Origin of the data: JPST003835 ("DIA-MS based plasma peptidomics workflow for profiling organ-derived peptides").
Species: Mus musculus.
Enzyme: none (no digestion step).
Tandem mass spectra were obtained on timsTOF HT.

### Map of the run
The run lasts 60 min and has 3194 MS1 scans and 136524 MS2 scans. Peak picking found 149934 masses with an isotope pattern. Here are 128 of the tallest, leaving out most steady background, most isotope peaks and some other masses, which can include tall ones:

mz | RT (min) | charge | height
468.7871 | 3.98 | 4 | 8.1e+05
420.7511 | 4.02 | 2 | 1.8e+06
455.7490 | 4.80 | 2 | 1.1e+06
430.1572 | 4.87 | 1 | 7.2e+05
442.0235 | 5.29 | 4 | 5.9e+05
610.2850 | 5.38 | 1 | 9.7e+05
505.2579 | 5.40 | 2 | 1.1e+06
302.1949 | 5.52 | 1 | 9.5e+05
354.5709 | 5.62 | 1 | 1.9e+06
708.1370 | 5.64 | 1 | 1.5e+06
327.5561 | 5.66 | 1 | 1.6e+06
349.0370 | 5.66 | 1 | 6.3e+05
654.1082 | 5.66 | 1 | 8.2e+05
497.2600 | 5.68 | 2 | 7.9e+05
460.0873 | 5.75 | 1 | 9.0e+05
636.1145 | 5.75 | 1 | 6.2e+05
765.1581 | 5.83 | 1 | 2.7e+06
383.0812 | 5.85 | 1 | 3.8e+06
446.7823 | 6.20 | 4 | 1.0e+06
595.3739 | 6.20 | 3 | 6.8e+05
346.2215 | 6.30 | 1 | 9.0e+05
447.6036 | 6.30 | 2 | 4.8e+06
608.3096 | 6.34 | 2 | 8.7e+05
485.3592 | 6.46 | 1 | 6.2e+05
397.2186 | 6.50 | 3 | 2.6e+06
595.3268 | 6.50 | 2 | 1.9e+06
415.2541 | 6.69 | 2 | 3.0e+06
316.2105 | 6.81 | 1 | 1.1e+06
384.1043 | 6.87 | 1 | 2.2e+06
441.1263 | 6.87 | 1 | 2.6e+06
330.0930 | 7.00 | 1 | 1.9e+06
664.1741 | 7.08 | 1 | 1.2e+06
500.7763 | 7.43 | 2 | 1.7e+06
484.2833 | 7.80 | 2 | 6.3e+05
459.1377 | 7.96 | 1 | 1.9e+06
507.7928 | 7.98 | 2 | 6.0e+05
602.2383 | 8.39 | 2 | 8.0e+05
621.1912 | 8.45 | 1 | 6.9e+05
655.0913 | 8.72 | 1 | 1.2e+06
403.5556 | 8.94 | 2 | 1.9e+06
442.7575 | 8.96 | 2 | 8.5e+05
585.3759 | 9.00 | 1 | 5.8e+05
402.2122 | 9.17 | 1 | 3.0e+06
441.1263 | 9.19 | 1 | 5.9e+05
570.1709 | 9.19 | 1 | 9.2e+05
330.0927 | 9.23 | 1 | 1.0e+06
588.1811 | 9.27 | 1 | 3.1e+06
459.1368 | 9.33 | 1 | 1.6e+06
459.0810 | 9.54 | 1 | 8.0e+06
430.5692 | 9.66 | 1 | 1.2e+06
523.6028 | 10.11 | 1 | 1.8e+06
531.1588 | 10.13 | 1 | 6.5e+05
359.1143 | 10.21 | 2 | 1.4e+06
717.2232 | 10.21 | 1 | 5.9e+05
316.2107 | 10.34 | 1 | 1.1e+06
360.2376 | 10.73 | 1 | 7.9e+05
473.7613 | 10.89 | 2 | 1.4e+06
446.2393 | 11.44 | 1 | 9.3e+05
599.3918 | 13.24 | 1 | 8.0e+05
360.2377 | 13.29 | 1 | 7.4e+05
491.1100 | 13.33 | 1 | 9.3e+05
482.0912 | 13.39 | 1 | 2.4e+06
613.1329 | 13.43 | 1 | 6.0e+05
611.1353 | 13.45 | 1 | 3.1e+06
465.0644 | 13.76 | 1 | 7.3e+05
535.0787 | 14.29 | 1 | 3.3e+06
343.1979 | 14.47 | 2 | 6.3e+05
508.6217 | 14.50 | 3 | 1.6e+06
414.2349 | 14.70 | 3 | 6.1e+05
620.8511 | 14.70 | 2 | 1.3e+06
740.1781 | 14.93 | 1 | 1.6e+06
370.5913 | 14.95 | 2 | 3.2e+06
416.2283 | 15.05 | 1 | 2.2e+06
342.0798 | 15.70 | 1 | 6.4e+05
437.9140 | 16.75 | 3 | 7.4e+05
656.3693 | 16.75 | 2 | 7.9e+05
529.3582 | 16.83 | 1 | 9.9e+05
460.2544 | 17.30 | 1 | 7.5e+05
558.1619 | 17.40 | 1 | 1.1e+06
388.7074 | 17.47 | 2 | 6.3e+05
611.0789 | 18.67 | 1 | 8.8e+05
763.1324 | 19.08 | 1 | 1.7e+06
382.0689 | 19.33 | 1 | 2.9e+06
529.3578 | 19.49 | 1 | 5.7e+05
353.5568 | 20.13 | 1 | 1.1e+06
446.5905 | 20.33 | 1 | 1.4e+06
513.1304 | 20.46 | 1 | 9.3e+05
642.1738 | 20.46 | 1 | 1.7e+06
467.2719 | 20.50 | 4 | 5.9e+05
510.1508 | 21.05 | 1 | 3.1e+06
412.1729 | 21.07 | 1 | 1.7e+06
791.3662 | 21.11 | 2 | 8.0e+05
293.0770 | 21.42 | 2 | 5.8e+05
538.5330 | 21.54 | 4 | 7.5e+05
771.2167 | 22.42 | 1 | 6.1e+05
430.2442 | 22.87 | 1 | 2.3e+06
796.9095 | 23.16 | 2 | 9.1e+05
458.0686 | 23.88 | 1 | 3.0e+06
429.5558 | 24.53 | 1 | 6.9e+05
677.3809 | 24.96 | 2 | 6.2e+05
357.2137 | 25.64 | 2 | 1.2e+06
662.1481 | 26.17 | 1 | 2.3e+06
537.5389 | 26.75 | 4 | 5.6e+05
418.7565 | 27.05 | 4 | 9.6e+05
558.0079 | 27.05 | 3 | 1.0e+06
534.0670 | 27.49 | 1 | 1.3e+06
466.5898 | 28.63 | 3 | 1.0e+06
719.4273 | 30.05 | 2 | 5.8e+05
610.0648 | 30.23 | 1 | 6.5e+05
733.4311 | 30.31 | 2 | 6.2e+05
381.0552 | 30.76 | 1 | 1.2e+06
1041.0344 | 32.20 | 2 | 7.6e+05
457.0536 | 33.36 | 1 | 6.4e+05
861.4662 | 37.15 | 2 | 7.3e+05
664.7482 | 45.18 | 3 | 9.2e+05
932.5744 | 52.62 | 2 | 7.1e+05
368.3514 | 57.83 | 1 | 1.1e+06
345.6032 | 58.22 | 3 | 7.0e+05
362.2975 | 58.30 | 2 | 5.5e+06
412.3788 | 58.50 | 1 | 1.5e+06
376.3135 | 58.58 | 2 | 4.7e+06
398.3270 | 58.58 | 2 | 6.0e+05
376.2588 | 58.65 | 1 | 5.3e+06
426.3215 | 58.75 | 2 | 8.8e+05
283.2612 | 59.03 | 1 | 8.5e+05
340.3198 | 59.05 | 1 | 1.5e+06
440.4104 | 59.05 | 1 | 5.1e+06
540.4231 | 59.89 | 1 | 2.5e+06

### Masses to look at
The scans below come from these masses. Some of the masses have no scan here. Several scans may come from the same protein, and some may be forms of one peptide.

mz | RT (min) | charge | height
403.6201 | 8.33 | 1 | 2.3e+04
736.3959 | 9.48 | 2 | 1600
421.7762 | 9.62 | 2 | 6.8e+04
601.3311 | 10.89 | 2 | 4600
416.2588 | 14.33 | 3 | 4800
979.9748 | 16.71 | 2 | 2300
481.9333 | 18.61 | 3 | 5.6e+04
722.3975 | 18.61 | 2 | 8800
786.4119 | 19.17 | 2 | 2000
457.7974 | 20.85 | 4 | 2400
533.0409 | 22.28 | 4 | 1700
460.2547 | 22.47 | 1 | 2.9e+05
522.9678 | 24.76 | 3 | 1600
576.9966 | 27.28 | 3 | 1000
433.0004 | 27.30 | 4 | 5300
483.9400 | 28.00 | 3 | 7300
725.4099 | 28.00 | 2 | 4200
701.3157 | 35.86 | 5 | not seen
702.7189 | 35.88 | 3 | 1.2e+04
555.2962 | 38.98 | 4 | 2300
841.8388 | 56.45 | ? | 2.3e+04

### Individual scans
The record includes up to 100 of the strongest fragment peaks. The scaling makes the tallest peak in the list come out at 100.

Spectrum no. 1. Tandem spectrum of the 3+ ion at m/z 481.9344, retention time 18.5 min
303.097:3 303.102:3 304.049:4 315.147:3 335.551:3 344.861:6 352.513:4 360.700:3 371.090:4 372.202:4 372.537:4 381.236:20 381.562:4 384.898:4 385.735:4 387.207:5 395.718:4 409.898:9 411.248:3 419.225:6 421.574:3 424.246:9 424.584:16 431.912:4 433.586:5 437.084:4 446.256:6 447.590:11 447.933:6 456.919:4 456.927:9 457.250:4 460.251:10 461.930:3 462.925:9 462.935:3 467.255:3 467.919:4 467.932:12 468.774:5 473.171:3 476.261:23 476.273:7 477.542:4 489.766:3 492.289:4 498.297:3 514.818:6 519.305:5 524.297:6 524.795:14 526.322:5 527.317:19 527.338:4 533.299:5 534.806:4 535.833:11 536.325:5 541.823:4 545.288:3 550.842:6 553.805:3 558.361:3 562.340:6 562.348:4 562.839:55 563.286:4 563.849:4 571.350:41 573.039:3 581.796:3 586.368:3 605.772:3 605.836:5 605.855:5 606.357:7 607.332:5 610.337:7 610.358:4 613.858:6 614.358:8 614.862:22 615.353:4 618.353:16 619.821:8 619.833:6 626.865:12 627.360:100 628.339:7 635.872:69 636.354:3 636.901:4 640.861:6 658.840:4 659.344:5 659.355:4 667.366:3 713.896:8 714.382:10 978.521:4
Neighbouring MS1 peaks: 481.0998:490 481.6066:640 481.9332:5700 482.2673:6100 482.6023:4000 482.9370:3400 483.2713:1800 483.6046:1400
Likeliest peptide: [Acetyl]-MEAATRRRQLLG - fairly confident, 90%
Protein: Ceroid-lipofuscinosis, neuronal 6 (Cln6, Q3U466)
Ion assignments:
- b2, 303.10
- y10³⁺, 381.24
- p-NH3³⁺, 476.26
- y9-NH3²⁺, 527.32
- y9²⁺, 535.83
- y10-H2O²⁺, 562.34
- y10-NH3²⁺, 562.84
- b9-NH3²⁺, 563.29
- y10²⁺, 571.35
- y5, 586.37
- b10-NH3²⁺, 619.82
- y11-H2O²⁺, 626.87
- y11-NH3²⁺, 627.36
- b10²⁺, 628.34
- y11²⁺, 635.87

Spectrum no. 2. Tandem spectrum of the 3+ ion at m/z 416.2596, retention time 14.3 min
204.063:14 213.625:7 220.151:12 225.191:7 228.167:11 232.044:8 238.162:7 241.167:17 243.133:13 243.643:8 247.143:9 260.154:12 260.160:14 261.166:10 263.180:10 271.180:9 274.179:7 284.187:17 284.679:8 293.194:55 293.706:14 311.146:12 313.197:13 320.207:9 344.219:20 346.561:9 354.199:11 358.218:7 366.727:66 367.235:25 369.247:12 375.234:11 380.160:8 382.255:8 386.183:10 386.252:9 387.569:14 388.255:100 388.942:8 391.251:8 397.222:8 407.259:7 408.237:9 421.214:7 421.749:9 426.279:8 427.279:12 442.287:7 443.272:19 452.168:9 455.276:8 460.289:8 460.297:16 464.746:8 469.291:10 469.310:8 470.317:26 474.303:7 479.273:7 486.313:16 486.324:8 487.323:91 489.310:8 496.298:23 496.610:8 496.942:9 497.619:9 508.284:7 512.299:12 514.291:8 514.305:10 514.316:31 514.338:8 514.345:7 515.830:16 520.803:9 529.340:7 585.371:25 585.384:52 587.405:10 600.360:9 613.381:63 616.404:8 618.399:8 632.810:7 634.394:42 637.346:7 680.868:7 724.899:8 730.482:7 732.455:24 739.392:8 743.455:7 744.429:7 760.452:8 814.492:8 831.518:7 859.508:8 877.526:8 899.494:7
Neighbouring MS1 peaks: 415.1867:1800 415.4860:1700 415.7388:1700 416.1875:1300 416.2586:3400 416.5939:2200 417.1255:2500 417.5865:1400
Likeliest peptide: AKRASVFVKLQ - confident, 99%
Protein: Hsc70-interacting protein (St13, Q99L47)
Ion assignments:
- y2-NH3, 243.13
- y2, 260.16
- y6²⁺, 367.24
- y3, 388.26
- b8-NH3²⁺, 421.75
- b4, 427.28
- int KRAS, 443.27
- y4-H2O, 469.31
- a5, 486.31
- y4, 487.32
- b5-H2O, 496.30
- b5, 514.31
- a6, 585.38
- b6, 613.38
- y5, 634.39
- a7, 732.46
- b7, 760.45
- a8, 831.52
- b8, 859.51

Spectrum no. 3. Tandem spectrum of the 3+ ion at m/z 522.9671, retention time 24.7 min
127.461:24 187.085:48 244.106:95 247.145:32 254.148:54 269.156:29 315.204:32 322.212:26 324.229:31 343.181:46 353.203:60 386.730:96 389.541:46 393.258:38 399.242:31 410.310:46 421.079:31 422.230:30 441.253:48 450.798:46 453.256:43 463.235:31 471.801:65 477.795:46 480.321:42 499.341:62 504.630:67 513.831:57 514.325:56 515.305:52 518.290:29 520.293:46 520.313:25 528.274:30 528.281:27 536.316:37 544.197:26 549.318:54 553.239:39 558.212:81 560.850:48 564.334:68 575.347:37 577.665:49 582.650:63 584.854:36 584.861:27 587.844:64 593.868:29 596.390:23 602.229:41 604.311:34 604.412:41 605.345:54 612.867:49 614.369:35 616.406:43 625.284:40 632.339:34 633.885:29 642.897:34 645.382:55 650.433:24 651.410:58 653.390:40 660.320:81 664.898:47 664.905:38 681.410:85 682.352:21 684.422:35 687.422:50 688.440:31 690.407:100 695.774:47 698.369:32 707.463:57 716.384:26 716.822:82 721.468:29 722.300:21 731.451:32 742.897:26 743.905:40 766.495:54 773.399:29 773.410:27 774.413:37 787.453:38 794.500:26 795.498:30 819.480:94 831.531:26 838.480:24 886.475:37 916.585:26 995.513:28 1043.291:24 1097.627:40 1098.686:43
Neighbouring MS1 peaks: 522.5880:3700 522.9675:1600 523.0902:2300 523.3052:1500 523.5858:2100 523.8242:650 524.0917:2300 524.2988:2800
Likeliest peptide: GWVKPIIIGRHAYG - fairly confident, 90%
Protein: Isocitrate dehydrogenase [NADP] cytoplasmic (Idh1, O88844)
Ion assignments:
- b2, 244.11
- b3, 343.18
- b4-H2O, 453.26
- b10²⁺, 560.85
- y11²⁺, 612.87
- y6, 660.32
- b12²⁺, 664.90
- b6, 681.41
- a7, 766.50
- y7, 773.41
- b7, 794.50
- y8, 886.48

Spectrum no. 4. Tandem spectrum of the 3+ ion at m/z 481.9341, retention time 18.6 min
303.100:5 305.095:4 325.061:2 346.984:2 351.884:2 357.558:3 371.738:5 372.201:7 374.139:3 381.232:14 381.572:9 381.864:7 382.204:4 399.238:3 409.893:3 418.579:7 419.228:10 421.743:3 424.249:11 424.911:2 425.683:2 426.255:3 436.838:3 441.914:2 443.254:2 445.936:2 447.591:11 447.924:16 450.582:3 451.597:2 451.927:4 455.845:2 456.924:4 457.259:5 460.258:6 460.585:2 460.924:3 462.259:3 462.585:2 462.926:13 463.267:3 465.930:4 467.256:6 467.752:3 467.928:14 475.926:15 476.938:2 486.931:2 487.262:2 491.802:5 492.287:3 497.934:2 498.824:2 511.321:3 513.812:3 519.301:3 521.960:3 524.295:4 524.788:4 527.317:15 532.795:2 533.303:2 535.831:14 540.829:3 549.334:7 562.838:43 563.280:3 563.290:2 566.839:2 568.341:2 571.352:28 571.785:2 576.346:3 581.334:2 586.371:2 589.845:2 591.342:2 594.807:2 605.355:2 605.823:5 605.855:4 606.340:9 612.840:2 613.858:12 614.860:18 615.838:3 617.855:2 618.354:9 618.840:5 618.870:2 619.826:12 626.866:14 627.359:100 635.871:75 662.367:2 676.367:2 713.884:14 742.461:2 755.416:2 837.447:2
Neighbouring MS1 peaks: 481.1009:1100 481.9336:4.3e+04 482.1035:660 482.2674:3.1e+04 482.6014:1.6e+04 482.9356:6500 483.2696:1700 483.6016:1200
Same precursor as scan 1 and at about the same time. Shared peaks include that scan's b2, y5, y9²⁺, y10²⁺, y10³⁺ and y11²⁺.
Likeliest peptide: [Acetyl]-MEAATRRRQLLG - confident, 99%
Protein: Ceroid-lipofuscinosis, neuronal 6 (Cln6, Q3U466)
Ion assignments:
- b2, 303.10
- y9³⁺, 357.56
- y6²⁺, 371.74
- b3, 374.14
- y10³⁺, 381.23
- y11³⁺, 424.25
- p-H2O³⁺, 475.93
- y8-NH3²⁺, 491.80
- y9-NH3²⁺, 527.32
- y9²⁺, 535.83
- y10-NH3²⁺, 562.84
- b9-NH3²⁺, 563.28
- y10²⁺, 571.35
- b9²⁺, 571.79
- y5, 586.37
- b10-NH3²⁺, 619.83
- y11-H2O²⁺, 626.87
- y11-NH3²⁺, 627.36
- y11²⁺, 635.87
- b11-NH3²⁺, 676.37
- y6, 742.46

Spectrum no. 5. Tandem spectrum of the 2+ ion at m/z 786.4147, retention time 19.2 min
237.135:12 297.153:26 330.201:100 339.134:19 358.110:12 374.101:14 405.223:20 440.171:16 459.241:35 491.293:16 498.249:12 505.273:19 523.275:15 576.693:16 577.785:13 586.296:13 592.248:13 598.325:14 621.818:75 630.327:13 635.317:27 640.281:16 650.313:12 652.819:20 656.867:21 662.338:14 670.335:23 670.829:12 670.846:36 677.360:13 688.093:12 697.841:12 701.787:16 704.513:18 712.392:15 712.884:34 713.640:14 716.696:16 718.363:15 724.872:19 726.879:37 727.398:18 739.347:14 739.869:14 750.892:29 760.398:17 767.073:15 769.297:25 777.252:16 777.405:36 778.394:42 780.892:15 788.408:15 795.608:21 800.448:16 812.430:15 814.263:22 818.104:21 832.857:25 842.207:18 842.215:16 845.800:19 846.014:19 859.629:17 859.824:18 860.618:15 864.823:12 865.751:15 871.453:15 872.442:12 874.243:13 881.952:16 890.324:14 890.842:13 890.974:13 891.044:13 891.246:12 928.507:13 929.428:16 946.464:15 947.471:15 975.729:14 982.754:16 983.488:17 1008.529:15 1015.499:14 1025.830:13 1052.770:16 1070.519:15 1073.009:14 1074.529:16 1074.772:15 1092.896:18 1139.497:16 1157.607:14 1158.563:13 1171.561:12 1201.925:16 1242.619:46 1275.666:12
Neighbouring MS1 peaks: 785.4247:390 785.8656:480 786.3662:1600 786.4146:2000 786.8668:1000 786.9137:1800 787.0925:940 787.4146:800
Likeliest peptide: APQPAVHVQGQEPLT - confident, 99%
Protein: Polyadenylate-binding protein (Pabpc4, Q6PHQ9)
Ion assignments:
- b3, 297.15
- y3, 330.20
- int PAVH, 405.22
- y4, 459.24
- b12²⁺, 621.82
- b13²⁺, 670.34
- b14-NH3²⁺, 718.36
- b14²⁺, 726.88
- y14²⁺, 750.89
- p-H2O²⁺, 777.41
- b8, 800.45
- y8, 871.45
- b9, 928.51
- y9, 1008.53
- b12, 1242.62
- y12, 1275.67

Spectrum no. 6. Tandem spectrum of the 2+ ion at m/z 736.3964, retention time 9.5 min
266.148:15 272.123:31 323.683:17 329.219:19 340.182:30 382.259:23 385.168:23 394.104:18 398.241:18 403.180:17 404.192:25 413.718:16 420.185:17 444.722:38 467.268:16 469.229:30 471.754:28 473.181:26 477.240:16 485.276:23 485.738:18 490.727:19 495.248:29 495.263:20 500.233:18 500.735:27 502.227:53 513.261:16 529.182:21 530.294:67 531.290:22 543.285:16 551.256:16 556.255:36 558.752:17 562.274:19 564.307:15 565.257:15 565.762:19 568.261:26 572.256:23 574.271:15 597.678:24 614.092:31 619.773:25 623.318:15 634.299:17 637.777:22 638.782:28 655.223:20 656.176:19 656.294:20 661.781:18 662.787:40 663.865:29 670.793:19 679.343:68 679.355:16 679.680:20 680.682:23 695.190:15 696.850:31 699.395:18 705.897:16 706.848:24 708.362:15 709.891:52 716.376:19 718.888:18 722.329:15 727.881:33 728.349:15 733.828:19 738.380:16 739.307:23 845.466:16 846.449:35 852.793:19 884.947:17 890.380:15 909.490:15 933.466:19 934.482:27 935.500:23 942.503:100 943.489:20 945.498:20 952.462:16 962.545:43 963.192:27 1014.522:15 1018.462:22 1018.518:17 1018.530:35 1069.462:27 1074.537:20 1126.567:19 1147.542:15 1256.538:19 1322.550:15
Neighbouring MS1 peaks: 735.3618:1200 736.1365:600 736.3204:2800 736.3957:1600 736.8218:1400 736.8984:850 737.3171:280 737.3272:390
Likeliest peptide: KSISNPPGSNLRTT - tentative, 60%; alternatively anything else - tentative, 40%
Protein: Serine/threonine-protein kinase WNK1 (Wnk1, P83741), if the peptide is right
Ion assignments:
- b3, 329.22
- b4-H2O, 398.24
- y9²⁺, 471.75
- b5-NH3, 513.26
- b5, 530.29
- p-NH3²⁺, 727.88
- y9, 942.50
- y11-NH3, 1126.57

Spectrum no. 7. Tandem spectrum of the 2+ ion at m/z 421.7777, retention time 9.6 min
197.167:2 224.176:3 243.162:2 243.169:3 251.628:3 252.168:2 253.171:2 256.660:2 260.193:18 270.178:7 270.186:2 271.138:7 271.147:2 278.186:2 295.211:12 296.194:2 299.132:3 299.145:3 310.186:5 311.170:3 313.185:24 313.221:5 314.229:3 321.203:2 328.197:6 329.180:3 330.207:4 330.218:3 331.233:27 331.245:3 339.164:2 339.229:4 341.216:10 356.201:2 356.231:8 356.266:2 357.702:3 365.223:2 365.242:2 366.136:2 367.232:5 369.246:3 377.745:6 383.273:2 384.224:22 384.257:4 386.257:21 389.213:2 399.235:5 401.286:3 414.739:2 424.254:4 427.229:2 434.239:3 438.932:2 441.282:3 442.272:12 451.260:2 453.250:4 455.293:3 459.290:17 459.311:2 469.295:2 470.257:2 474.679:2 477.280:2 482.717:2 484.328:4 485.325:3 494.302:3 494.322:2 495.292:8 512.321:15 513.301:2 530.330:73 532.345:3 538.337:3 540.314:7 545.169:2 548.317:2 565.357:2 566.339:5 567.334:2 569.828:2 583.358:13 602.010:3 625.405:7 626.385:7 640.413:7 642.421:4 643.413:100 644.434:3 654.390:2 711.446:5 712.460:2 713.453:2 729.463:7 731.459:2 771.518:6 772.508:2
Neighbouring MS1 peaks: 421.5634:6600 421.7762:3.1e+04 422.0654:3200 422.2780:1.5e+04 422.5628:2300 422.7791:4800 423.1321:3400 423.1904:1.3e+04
Likeliest peptide: AKLAQAKL - confident, 99%
Protein: Isocitrate dehydrogenase [NADP] cytoplasmic (Idh1, O88844)
Ion assignments:
- y2-NH3, 243.17
- b5²⁺, 256.66
- y2, 260.19
- int AQA, 271.14
- b3-H2O, 295.21
- b3-NH3, 296.19
- int LAQ, 313.19
- b3, 313.22
- int QAK, 328.20
- y3, 331.23
- b7²⁺, 356.23
- a4, 356.27
- b4-NH3, 367.23
- y7-NH3²⁺, 377.75
- int LAQA, 384.22
- b4, 384.26
- y7²⁺, 386.26
- int AQAK, 399.24
- y4-H2O, 441.28
- y4-NH3, 442.27
- y4, 459.29
- b5-H2O, 494.30
- b5-NH3, 495.29
- b5, 512.32
- y5-NH3, 513.30
- y5, 530.33
- b6-H2O, 565.36
- b6-NH3, 566.34
- b6, 583.36
- y6-NH3, 626.39
- y6, 643.41
- b7, 711.45
- y7, 771.52

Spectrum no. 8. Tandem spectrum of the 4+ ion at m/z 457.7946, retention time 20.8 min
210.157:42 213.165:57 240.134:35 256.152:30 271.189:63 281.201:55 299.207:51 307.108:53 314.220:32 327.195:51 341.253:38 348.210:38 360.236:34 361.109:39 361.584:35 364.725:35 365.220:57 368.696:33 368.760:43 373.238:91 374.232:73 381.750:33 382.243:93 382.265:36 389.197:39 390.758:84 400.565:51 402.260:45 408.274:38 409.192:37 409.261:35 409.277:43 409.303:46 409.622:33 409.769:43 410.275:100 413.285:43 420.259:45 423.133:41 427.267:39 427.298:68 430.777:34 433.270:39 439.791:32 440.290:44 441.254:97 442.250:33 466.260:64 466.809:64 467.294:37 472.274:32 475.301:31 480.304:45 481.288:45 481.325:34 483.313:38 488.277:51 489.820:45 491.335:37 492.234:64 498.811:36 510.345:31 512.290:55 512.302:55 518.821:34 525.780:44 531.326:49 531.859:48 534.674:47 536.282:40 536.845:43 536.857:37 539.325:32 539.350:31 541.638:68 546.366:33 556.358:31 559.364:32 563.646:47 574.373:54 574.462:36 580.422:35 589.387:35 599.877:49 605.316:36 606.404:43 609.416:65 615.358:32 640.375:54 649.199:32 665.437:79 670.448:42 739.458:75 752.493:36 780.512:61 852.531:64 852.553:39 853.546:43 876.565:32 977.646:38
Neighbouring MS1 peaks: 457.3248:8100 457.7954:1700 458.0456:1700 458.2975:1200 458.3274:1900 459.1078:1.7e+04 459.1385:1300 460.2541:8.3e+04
Likeliest peptide: KGKLPKQPVIVKAKFF - confident, 98%
Protein: Large ribosomal subunit protein uL15 (Rpl27a, P14115)
Ion assignments:
- int GKL, 299.21
- b3, 314.22
- b7-H2O²⁺, 381.75
- b7-NH3²⁺, 382.24
- b7²⁺, 390.76
- b4-NH3, 410.28
- b4, 427.30
- b8-NH3²⁺, 430.78
- y3, 441.25
- b9-NH3²⁺, 480.30
- y4, 512.29
- b10-NH3²⁺, 536.85
- y5, 640.38
- y6, 739.46
- b7, 780.51
- y7, 852.53

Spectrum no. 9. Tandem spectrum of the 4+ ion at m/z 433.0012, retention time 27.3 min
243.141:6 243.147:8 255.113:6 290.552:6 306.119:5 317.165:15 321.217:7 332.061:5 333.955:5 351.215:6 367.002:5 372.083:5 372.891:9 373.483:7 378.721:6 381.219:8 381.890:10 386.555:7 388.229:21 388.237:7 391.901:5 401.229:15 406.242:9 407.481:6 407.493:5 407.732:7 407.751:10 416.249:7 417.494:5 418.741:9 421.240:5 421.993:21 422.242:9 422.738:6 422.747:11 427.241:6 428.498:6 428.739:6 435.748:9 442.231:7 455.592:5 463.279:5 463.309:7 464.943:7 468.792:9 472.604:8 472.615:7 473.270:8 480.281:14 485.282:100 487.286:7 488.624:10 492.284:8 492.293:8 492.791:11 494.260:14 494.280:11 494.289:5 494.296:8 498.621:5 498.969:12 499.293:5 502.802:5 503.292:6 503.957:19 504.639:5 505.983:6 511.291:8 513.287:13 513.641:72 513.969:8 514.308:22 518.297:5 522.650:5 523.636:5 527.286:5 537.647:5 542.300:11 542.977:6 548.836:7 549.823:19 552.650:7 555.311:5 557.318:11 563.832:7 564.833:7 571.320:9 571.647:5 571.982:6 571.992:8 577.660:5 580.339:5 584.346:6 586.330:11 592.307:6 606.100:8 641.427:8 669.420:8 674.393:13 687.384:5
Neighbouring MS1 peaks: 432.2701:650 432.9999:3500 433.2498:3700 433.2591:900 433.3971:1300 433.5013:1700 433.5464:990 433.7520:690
Likeliest peptide: [Acetyl]-MFRRILQRTPGRVG - confident, 99%
Protein: Early endosome antigen 1 (Eea1, Q8BL66)
Ion assignments:
- y5²⁺, 243.15
- b4²⁺, 317.17
- b8³⁺, 381.89
- y4, 388.23
- p-H2O⁴⁺, 428.50
- p-NH3⁴⁺, 428.74
- y8²⁺, 435.75
- y5, 485.28
- y9²⁺, 492.29
- b7²⁺, 494.28
- y10²⁺, 548.84
- y6, 586.33

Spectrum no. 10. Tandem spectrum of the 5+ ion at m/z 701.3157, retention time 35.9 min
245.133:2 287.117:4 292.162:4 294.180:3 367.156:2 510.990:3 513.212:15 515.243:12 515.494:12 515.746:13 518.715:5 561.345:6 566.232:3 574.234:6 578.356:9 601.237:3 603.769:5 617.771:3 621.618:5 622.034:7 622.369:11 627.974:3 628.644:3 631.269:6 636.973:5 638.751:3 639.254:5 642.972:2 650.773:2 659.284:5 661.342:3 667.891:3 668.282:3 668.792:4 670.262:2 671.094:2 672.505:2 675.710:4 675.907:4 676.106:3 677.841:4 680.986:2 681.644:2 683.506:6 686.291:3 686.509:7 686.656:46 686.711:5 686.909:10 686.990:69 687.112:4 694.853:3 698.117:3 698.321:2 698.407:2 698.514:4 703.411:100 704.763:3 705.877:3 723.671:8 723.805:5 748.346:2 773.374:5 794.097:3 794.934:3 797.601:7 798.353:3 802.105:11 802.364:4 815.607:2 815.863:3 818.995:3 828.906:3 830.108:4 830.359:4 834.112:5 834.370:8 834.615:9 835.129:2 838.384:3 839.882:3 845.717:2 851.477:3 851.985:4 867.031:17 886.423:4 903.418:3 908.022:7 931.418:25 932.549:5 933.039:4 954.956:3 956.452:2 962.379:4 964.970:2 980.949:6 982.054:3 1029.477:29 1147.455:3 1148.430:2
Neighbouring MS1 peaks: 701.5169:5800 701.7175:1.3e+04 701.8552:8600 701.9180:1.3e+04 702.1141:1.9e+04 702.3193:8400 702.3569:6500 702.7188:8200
Likeliest peptide: no confident match

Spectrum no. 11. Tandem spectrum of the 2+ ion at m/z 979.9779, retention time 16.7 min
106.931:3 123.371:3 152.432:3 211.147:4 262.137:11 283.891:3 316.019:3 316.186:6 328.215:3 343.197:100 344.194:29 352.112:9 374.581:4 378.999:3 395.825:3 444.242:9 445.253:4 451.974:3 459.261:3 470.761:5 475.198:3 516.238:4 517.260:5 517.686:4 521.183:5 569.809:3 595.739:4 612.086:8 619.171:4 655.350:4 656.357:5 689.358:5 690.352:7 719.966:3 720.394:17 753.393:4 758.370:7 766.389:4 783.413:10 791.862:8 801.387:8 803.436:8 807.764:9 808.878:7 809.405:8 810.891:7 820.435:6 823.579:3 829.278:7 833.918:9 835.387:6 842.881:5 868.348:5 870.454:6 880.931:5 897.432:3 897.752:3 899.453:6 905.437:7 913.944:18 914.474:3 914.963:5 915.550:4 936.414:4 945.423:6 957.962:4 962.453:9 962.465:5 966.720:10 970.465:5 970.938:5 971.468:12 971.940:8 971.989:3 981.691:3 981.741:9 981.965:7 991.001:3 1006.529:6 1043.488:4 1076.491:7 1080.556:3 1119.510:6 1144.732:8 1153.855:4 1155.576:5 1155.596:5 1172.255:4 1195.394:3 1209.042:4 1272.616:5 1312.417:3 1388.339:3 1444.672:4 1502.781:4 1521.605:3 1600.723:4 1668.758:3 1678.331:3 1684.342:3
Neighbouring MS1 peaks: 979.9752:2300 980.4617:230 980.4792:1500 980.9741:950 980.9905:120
Likeliest peptide: TPGRVGSQGSDLDSSATPIN - confident, 99%
Protein: Early endosome antigen 1 (Eea1, Q8BL66)
Ion assignments:
- y3, 343.20
- y4, 444.24
- b7, 655.35
- y7, 689.36
- b16²⁺, 758.37
- b8-NH3, 766.39
- b8, 783.41
- b17²⁺, 808.88
- y18²⁺, 880.93
- y9-H2O, 899.45
- b19-NH3²⁺, 905.44
- b19²⁺, 913.94
- p-NH3²⁺, 971.47
- y11, 1119.51
- b12, 1155.58
- b15, 1444.67

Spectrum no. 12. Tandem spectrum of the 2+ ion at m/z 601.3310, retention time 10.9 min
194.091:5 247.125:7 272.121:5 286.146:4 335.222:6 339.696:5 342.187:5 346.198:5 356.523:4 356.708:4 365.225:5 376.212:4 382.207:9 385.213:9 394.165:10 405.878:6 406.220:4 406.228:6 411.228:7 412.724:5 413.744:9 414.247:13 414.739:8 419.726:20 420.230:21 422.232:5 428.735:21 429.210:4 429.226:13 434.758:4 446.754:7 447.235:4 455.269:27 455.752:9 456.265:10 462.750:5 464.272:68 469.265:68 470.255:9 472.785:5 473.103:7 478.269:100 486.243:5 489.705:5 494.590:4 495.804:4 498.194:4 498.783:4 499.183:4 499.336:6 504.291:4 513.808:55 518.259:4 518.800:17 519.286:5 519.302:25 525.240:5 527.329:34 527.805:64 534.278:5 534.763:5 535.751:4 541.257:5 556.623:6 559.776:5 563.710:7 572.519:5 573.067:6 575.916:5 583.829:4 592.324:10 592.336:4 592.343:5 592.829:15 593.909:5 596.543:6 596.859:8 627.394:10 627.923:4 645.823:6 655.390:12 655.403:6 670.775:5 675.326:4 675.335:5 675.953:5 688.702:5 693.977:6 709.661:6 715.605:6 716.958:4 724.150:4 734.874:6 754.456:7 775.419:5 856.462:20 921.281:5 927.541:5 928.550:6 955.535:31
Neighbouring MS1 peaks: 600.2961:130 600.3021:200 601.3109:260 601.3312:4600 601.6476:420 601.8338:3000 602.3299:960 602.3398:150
Likeliest peptide: [Acetyl]-SRKIQGGSVVE - confident, 99%
Protein: Isocitrate dehydrogenase [NADP] cytoplasmic (Idh1, O88844)
Ion assignments:
- y2, 247.13
- b2, 286.15
- y3, 346.20
- b6²⁺, 356.71
- b7-H2O²⁺, 376.21
- b7²⁺, 385.21
- b3, 414.25
- b8-H2O²⁺, 419.73
- b8-NH3²⁺, 420.23
- b8²⁺, 428.74
- b9-H2O²⁺, 469.27
- b9²⁺, 478.27
- a4, 499.34
- b10-H2O²⁺, 518.80
- b10-NH3²⁺, 519.29
- b4, 527.33
- b10²⁺, 527.81
- p-H2O²⁺, 592.32
- p-NH3²⁺, 592.83
- a5, 627.39
- b5, 655.39
- y7, 675.34
- b8, 856.46
- a9, 927.54
- b9, 955.54

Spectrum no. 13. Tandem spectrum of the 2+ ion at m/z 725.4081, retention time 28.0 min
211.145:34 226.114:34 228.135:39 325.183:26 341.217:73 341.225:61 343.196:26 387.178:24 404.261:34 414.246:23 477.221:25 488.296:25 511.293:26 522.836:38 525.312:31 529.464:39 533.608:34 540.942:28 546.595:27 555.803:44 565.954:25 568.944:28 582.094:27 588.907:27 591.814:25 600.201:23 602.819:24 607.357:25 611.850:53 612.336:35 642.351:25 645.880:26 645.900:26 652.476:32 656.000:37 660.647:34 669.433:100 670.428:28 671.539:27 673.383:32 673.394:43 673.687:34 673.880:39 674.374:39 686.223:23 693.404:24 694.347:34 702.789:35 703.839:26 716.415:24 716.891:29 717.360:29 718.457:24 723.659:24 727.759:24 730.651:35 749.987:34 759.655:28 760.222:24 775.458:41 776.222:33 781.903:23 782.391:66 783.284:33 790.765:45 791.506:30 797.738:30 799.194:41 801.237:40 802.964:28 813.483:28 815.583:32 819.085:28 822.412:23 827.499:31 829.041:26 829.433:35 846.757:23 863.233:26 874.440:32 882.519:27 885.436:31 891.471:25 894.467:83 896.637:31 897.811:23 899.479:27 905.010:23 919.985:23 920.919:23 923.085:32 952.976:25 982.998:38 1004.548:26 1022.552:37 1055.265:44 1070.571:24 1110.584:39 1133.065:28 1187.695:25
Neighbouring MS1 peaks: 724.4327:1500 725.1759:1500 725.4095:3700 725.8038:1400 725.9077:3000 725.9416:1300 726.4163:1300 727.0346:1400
Likeliest peptide: NLISKLSAKFGGQS - confident, 98%
Protein: Hsc70-interacting protein (St13, Q99L47)
Ion assignments:
- b2, 228.14
- b3, 341.22
- b8²⁺, 414.25
- y12²⁺, 611.85
- b6, 669.43
- y7, 694.35
- p-H2O²⁺, 716.42
- p-NH3²⁺, 716.89
- b8, 827.50
- y9, 894.47
- y10-H2O, 1004.55
- y10, 1022.55

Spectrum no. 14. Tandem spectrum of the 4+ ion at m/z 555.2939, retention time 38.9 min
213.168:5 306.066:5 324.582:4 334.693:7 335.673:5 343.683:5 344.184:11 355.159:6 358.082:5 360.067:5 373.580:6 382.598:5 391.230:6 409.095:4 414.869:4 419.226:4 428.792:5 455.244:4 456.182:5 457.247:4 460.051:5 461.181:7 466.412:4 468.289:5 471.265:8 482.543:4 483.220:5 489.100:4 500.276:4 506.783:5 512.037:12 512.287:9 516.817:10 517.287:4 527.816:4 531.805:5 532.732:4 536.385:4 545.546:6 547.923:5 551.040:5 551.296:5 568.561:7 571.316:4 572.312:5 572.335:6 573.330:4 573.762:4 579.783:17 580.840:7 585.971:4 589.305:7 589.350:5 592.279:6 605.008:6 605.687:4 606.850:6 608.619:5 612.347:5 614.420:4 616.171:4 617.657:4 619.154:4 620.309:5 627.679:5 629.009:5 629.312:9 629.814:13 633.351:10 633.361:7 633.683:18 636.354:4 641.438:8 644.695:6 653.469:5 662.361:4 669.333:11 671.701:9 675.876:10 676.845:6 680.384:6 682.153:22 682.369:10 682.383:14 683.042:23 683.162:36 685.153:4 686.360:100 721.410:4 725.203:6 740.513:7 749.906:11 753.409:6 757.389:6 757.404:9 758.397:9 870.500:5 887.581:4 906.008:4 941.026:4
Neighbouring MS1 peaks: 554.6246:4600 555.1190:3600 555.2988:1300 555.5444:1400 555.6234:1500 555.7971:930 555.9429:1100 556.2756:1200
Likeliest peptide: [Acetyl]-MFSALKKLVGSEQAPGRDKN - confident, 99%
Protein: Rab-like protein 6 (Rabl6, Q5U3K5)
Ion assignments:
- y6²⁺, 343.68
- int FSAL, 419.23
- b4-H2O, 461.18
- y14³⁺, 500.28
- y19⁴⁺, 512.04
- y19⁴⁺+i, 512.29
- p-NH3⁴⁺, 551.04
- p-NH3⁴⁺+i, 551.30
- y11²⁺, 579.78
- y5, 589.31
- b5, 592.28
- y12-H2O²⁺, 620.31
- y12²⁺, 629.31
- y12²⁺+i, 629.81
- y18³⁺, 633.35
- y18³⁺+i, 633.68
- y6-NH3, 669.33
- y13-H2O²⁺, 676.85
- y19³⁺, 682.38
- y6, 686.36
- y14²⁺, 749.91
- y7, 757.39
- b14-NH3²⁺, 758.40
- y16²⁺, 870.50
- y17²⁺, 906.01
- y18-NH3²⁺, 941.03

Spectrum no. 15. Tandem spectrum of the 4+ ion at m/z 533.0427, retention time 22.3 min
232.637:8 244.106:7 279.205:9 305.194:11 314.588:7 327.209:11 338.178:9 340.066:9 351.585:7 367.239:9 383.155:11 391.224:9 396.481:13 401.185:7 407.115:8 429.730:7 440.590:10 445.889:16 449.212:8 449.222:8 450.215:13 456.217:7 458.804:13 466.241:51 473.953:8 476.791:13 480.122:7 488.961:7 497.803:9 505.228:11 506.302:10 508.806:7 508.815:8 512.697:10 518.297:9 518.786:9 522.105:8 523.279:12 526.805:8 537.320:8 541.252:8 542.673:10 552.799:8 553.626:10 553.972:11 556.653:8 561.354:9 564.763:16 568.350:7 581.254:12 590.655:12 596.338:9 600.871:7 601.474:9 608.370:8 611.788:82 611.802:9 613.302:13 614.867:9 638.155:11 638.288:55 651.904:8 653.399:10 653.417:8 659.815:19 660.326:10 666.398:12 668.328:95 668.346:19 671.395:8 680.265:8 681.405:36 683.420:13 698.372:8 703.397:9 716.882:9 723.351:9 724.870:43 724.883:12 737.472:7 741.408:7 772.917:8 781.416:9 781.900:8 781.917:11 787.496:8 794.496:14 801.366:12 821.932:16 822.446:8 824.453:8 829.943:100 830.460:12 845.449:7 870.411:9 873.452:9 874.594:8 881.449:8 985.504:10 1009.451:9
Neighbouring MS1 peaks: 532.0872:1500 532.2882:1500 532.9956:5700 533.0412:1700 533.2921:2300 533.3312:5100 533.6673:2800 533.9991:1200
Relative to scan 3, this peptide measures about 562.26 Da heavier. Shared peaks include that scan's b2, b6 and b7.
Likeliest peptide: GWVKPIIIGRHAYGDQYR - confident, 99%
Protein: Isocitrate dehydrogenase [NADP] cytoplasmic (Idh1, O88844)
Ion assignments:
- b2, 244.11
- y2, 338.18
- y6²⁺, 401.19
- y11³⁺, 445.89
- y3-NH3, 449.21
- y3, 466.24
- y8²⁺, 505.23
- y17⁴⁺, 518.79
- y14³⁺, 553.63
- y15³⁺, 596.34
- y10²⁺, 611.79
- y5, 638.29
- a6, 653.42
- y11-NH3²⁺, 659.82
- y11²⁺, 668.33
- b6, 681.41
- y12²⁺, 724.87
- y13-NH3²⁺, 772.92
- y13²⁺, 781.42
- y13²⁺+i, 781.92
- b7, 794.50
- y6, 801.37
- y14²⁺, 829.94
- y8, 1009.45

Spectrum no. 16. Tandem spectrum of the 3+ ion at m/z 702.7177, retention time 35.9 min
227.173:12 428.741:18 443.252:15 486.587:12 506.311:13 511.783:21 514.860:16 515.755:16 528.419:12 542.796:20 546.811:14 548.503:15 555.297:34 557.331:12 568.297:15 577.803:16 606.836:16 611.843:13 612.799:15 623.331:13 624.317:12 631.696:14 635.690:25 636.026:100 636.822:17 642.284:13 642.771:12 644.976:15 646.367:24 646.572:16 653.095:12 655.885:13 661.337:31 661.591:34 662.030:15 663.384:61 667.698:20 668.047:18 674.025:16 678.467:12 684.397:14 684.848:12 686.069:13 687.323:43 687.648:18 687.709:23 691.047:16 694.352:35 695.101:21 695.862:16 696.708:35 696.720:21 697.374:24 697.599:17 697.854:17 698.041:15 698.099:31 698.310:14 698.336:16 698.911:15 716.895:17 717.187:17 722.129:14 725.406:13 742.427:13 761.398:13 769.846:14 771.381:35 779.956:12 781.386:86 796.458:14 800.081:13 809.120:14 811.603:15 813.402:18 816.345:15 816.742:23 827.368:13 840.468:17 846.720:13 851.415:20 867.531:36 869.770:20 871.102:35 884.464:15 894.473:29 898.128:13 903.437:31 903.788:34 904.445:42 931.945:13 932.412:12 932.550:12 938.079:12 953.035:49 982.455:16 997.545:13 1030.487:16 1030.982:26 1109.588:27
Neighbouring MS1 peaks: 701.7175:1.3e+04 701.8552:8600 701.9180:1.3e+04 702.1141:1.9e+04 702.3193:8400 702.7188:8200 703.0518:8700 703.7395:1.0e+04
Compared with scan 13, the neutral mass is about 656.33 Da heavier. Shared peaks include scan 13's y7, y9 and y12²⁺. Shifted by that mass, divided by the ion's charge: scan 13's b2 to 884.46 (b8 here), b3 to 997.55 (b9 here), b8²⁺ to 742.43 (b14²⁺ here).
Likeliest peptide: SNPKVMNLISKLSAKFGGQS - confident, 99%
Protein: Hsc70-interacting protein (St13, Q99L47)
Ion assignments:
- y10²⁺, 511.78
- b10²⁺, 542.80
- y11²⁺, 555.30
- b11²⁺, 606.84
- y12²⁺, 611.84
- y18³⁺, 635.69
- b12²⁺, 663.38
- y7, 694.35
- p-H2O³⁺, 696.71
- y14-NH3²⁺, 716.90
- y14²⁺, 725.41
- b14²⁺, 742.43
- b7, 771.38
- y8, 781.39
- y16²⁺, 840.47
- b8, 884.46
- y9, 894.47
- y18²⁺, 953.04
- b9, 997.55
- y11, 1109.59

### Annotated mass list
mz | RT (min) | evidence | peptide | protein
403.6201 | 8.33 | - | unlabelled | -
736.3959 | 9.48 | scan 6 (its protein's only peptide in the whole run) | KSISNPPGSNLRTT (uncertain) | Wnk1, if the peptide is right (rests on one peptide)
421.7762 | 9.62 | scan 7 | AKLAQAKL | Idh1
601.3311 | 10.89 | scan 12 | [Acetyl]-SRKIQGGSVVE | Idh1
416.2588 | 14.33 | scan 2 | AKRASVFVKLQ | St13
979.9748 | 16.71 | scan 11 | TPGRVGSQGSDLDSSATPIN | Eea1
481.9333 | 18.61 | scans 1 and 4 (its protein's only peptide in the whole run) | [Acetyl]-MEAATRRRQLLG | Cln6 (rests on one peptide)
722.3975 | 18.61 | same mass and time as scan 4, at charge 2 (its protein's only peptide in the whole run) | [Acetyl]-MEAATRRRQLLG | Cln6 (rests on one peptide)
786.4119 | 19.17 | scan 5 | APQPAVHVQGQEPLT | Pabpc4
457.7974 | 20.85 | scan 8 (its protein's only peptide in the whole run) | KGKLPKQPVIVKAKFF | Rpl27a (rests on one peptide)
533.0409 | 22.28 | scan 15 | GWVKPIIIGRHAYGDQYR | Idh1
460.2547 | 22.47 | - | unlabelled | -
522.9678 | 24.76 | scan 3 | GWVKPIIIGRHAYG | Idh1
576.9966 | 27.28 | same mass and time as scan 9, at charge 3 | [Acetyl]-MFRRILQRTPGRVG | Eea1
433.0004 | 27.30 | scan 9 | [Acetyl]-MFRRILQRTPGRVG | Eea1
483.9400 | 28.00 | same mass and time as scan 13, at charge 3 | NLISKLSAKFGGQS | St13
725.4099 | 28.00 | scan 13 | NLISKLSAKFGGQS | St13
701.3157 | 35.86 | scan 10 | unlabelled | -
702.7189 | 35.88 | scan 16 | SNPKVMNLISKLSAKFGGQS | St13
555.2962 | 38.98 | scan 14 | [Acetyl]-MFSALKKLVGSEQAPGRDKN | Rabl6
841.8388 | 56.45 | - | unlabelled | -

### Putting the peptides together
- Scans 2, 13 and 16: 3 peptides of Hsc70-interacting protein (St13, Q99L47). These scans cover residues 151-161 and 352-371 of its 371 residues.
- Scans 3, 7, 12 and 15: 4 peptides of Isocitrate dehydrogenase [NADP] cytoplasmic (Idh1, O88844). These scans cover residues 2-12, 123-140 and 407-414 of its 414 residues.
- Scans 9 and 11: 2 peptides of Early endosome antigen 1 (Eea1, Q8BL66). These scans cover residues 1-28 of its 1411 residues.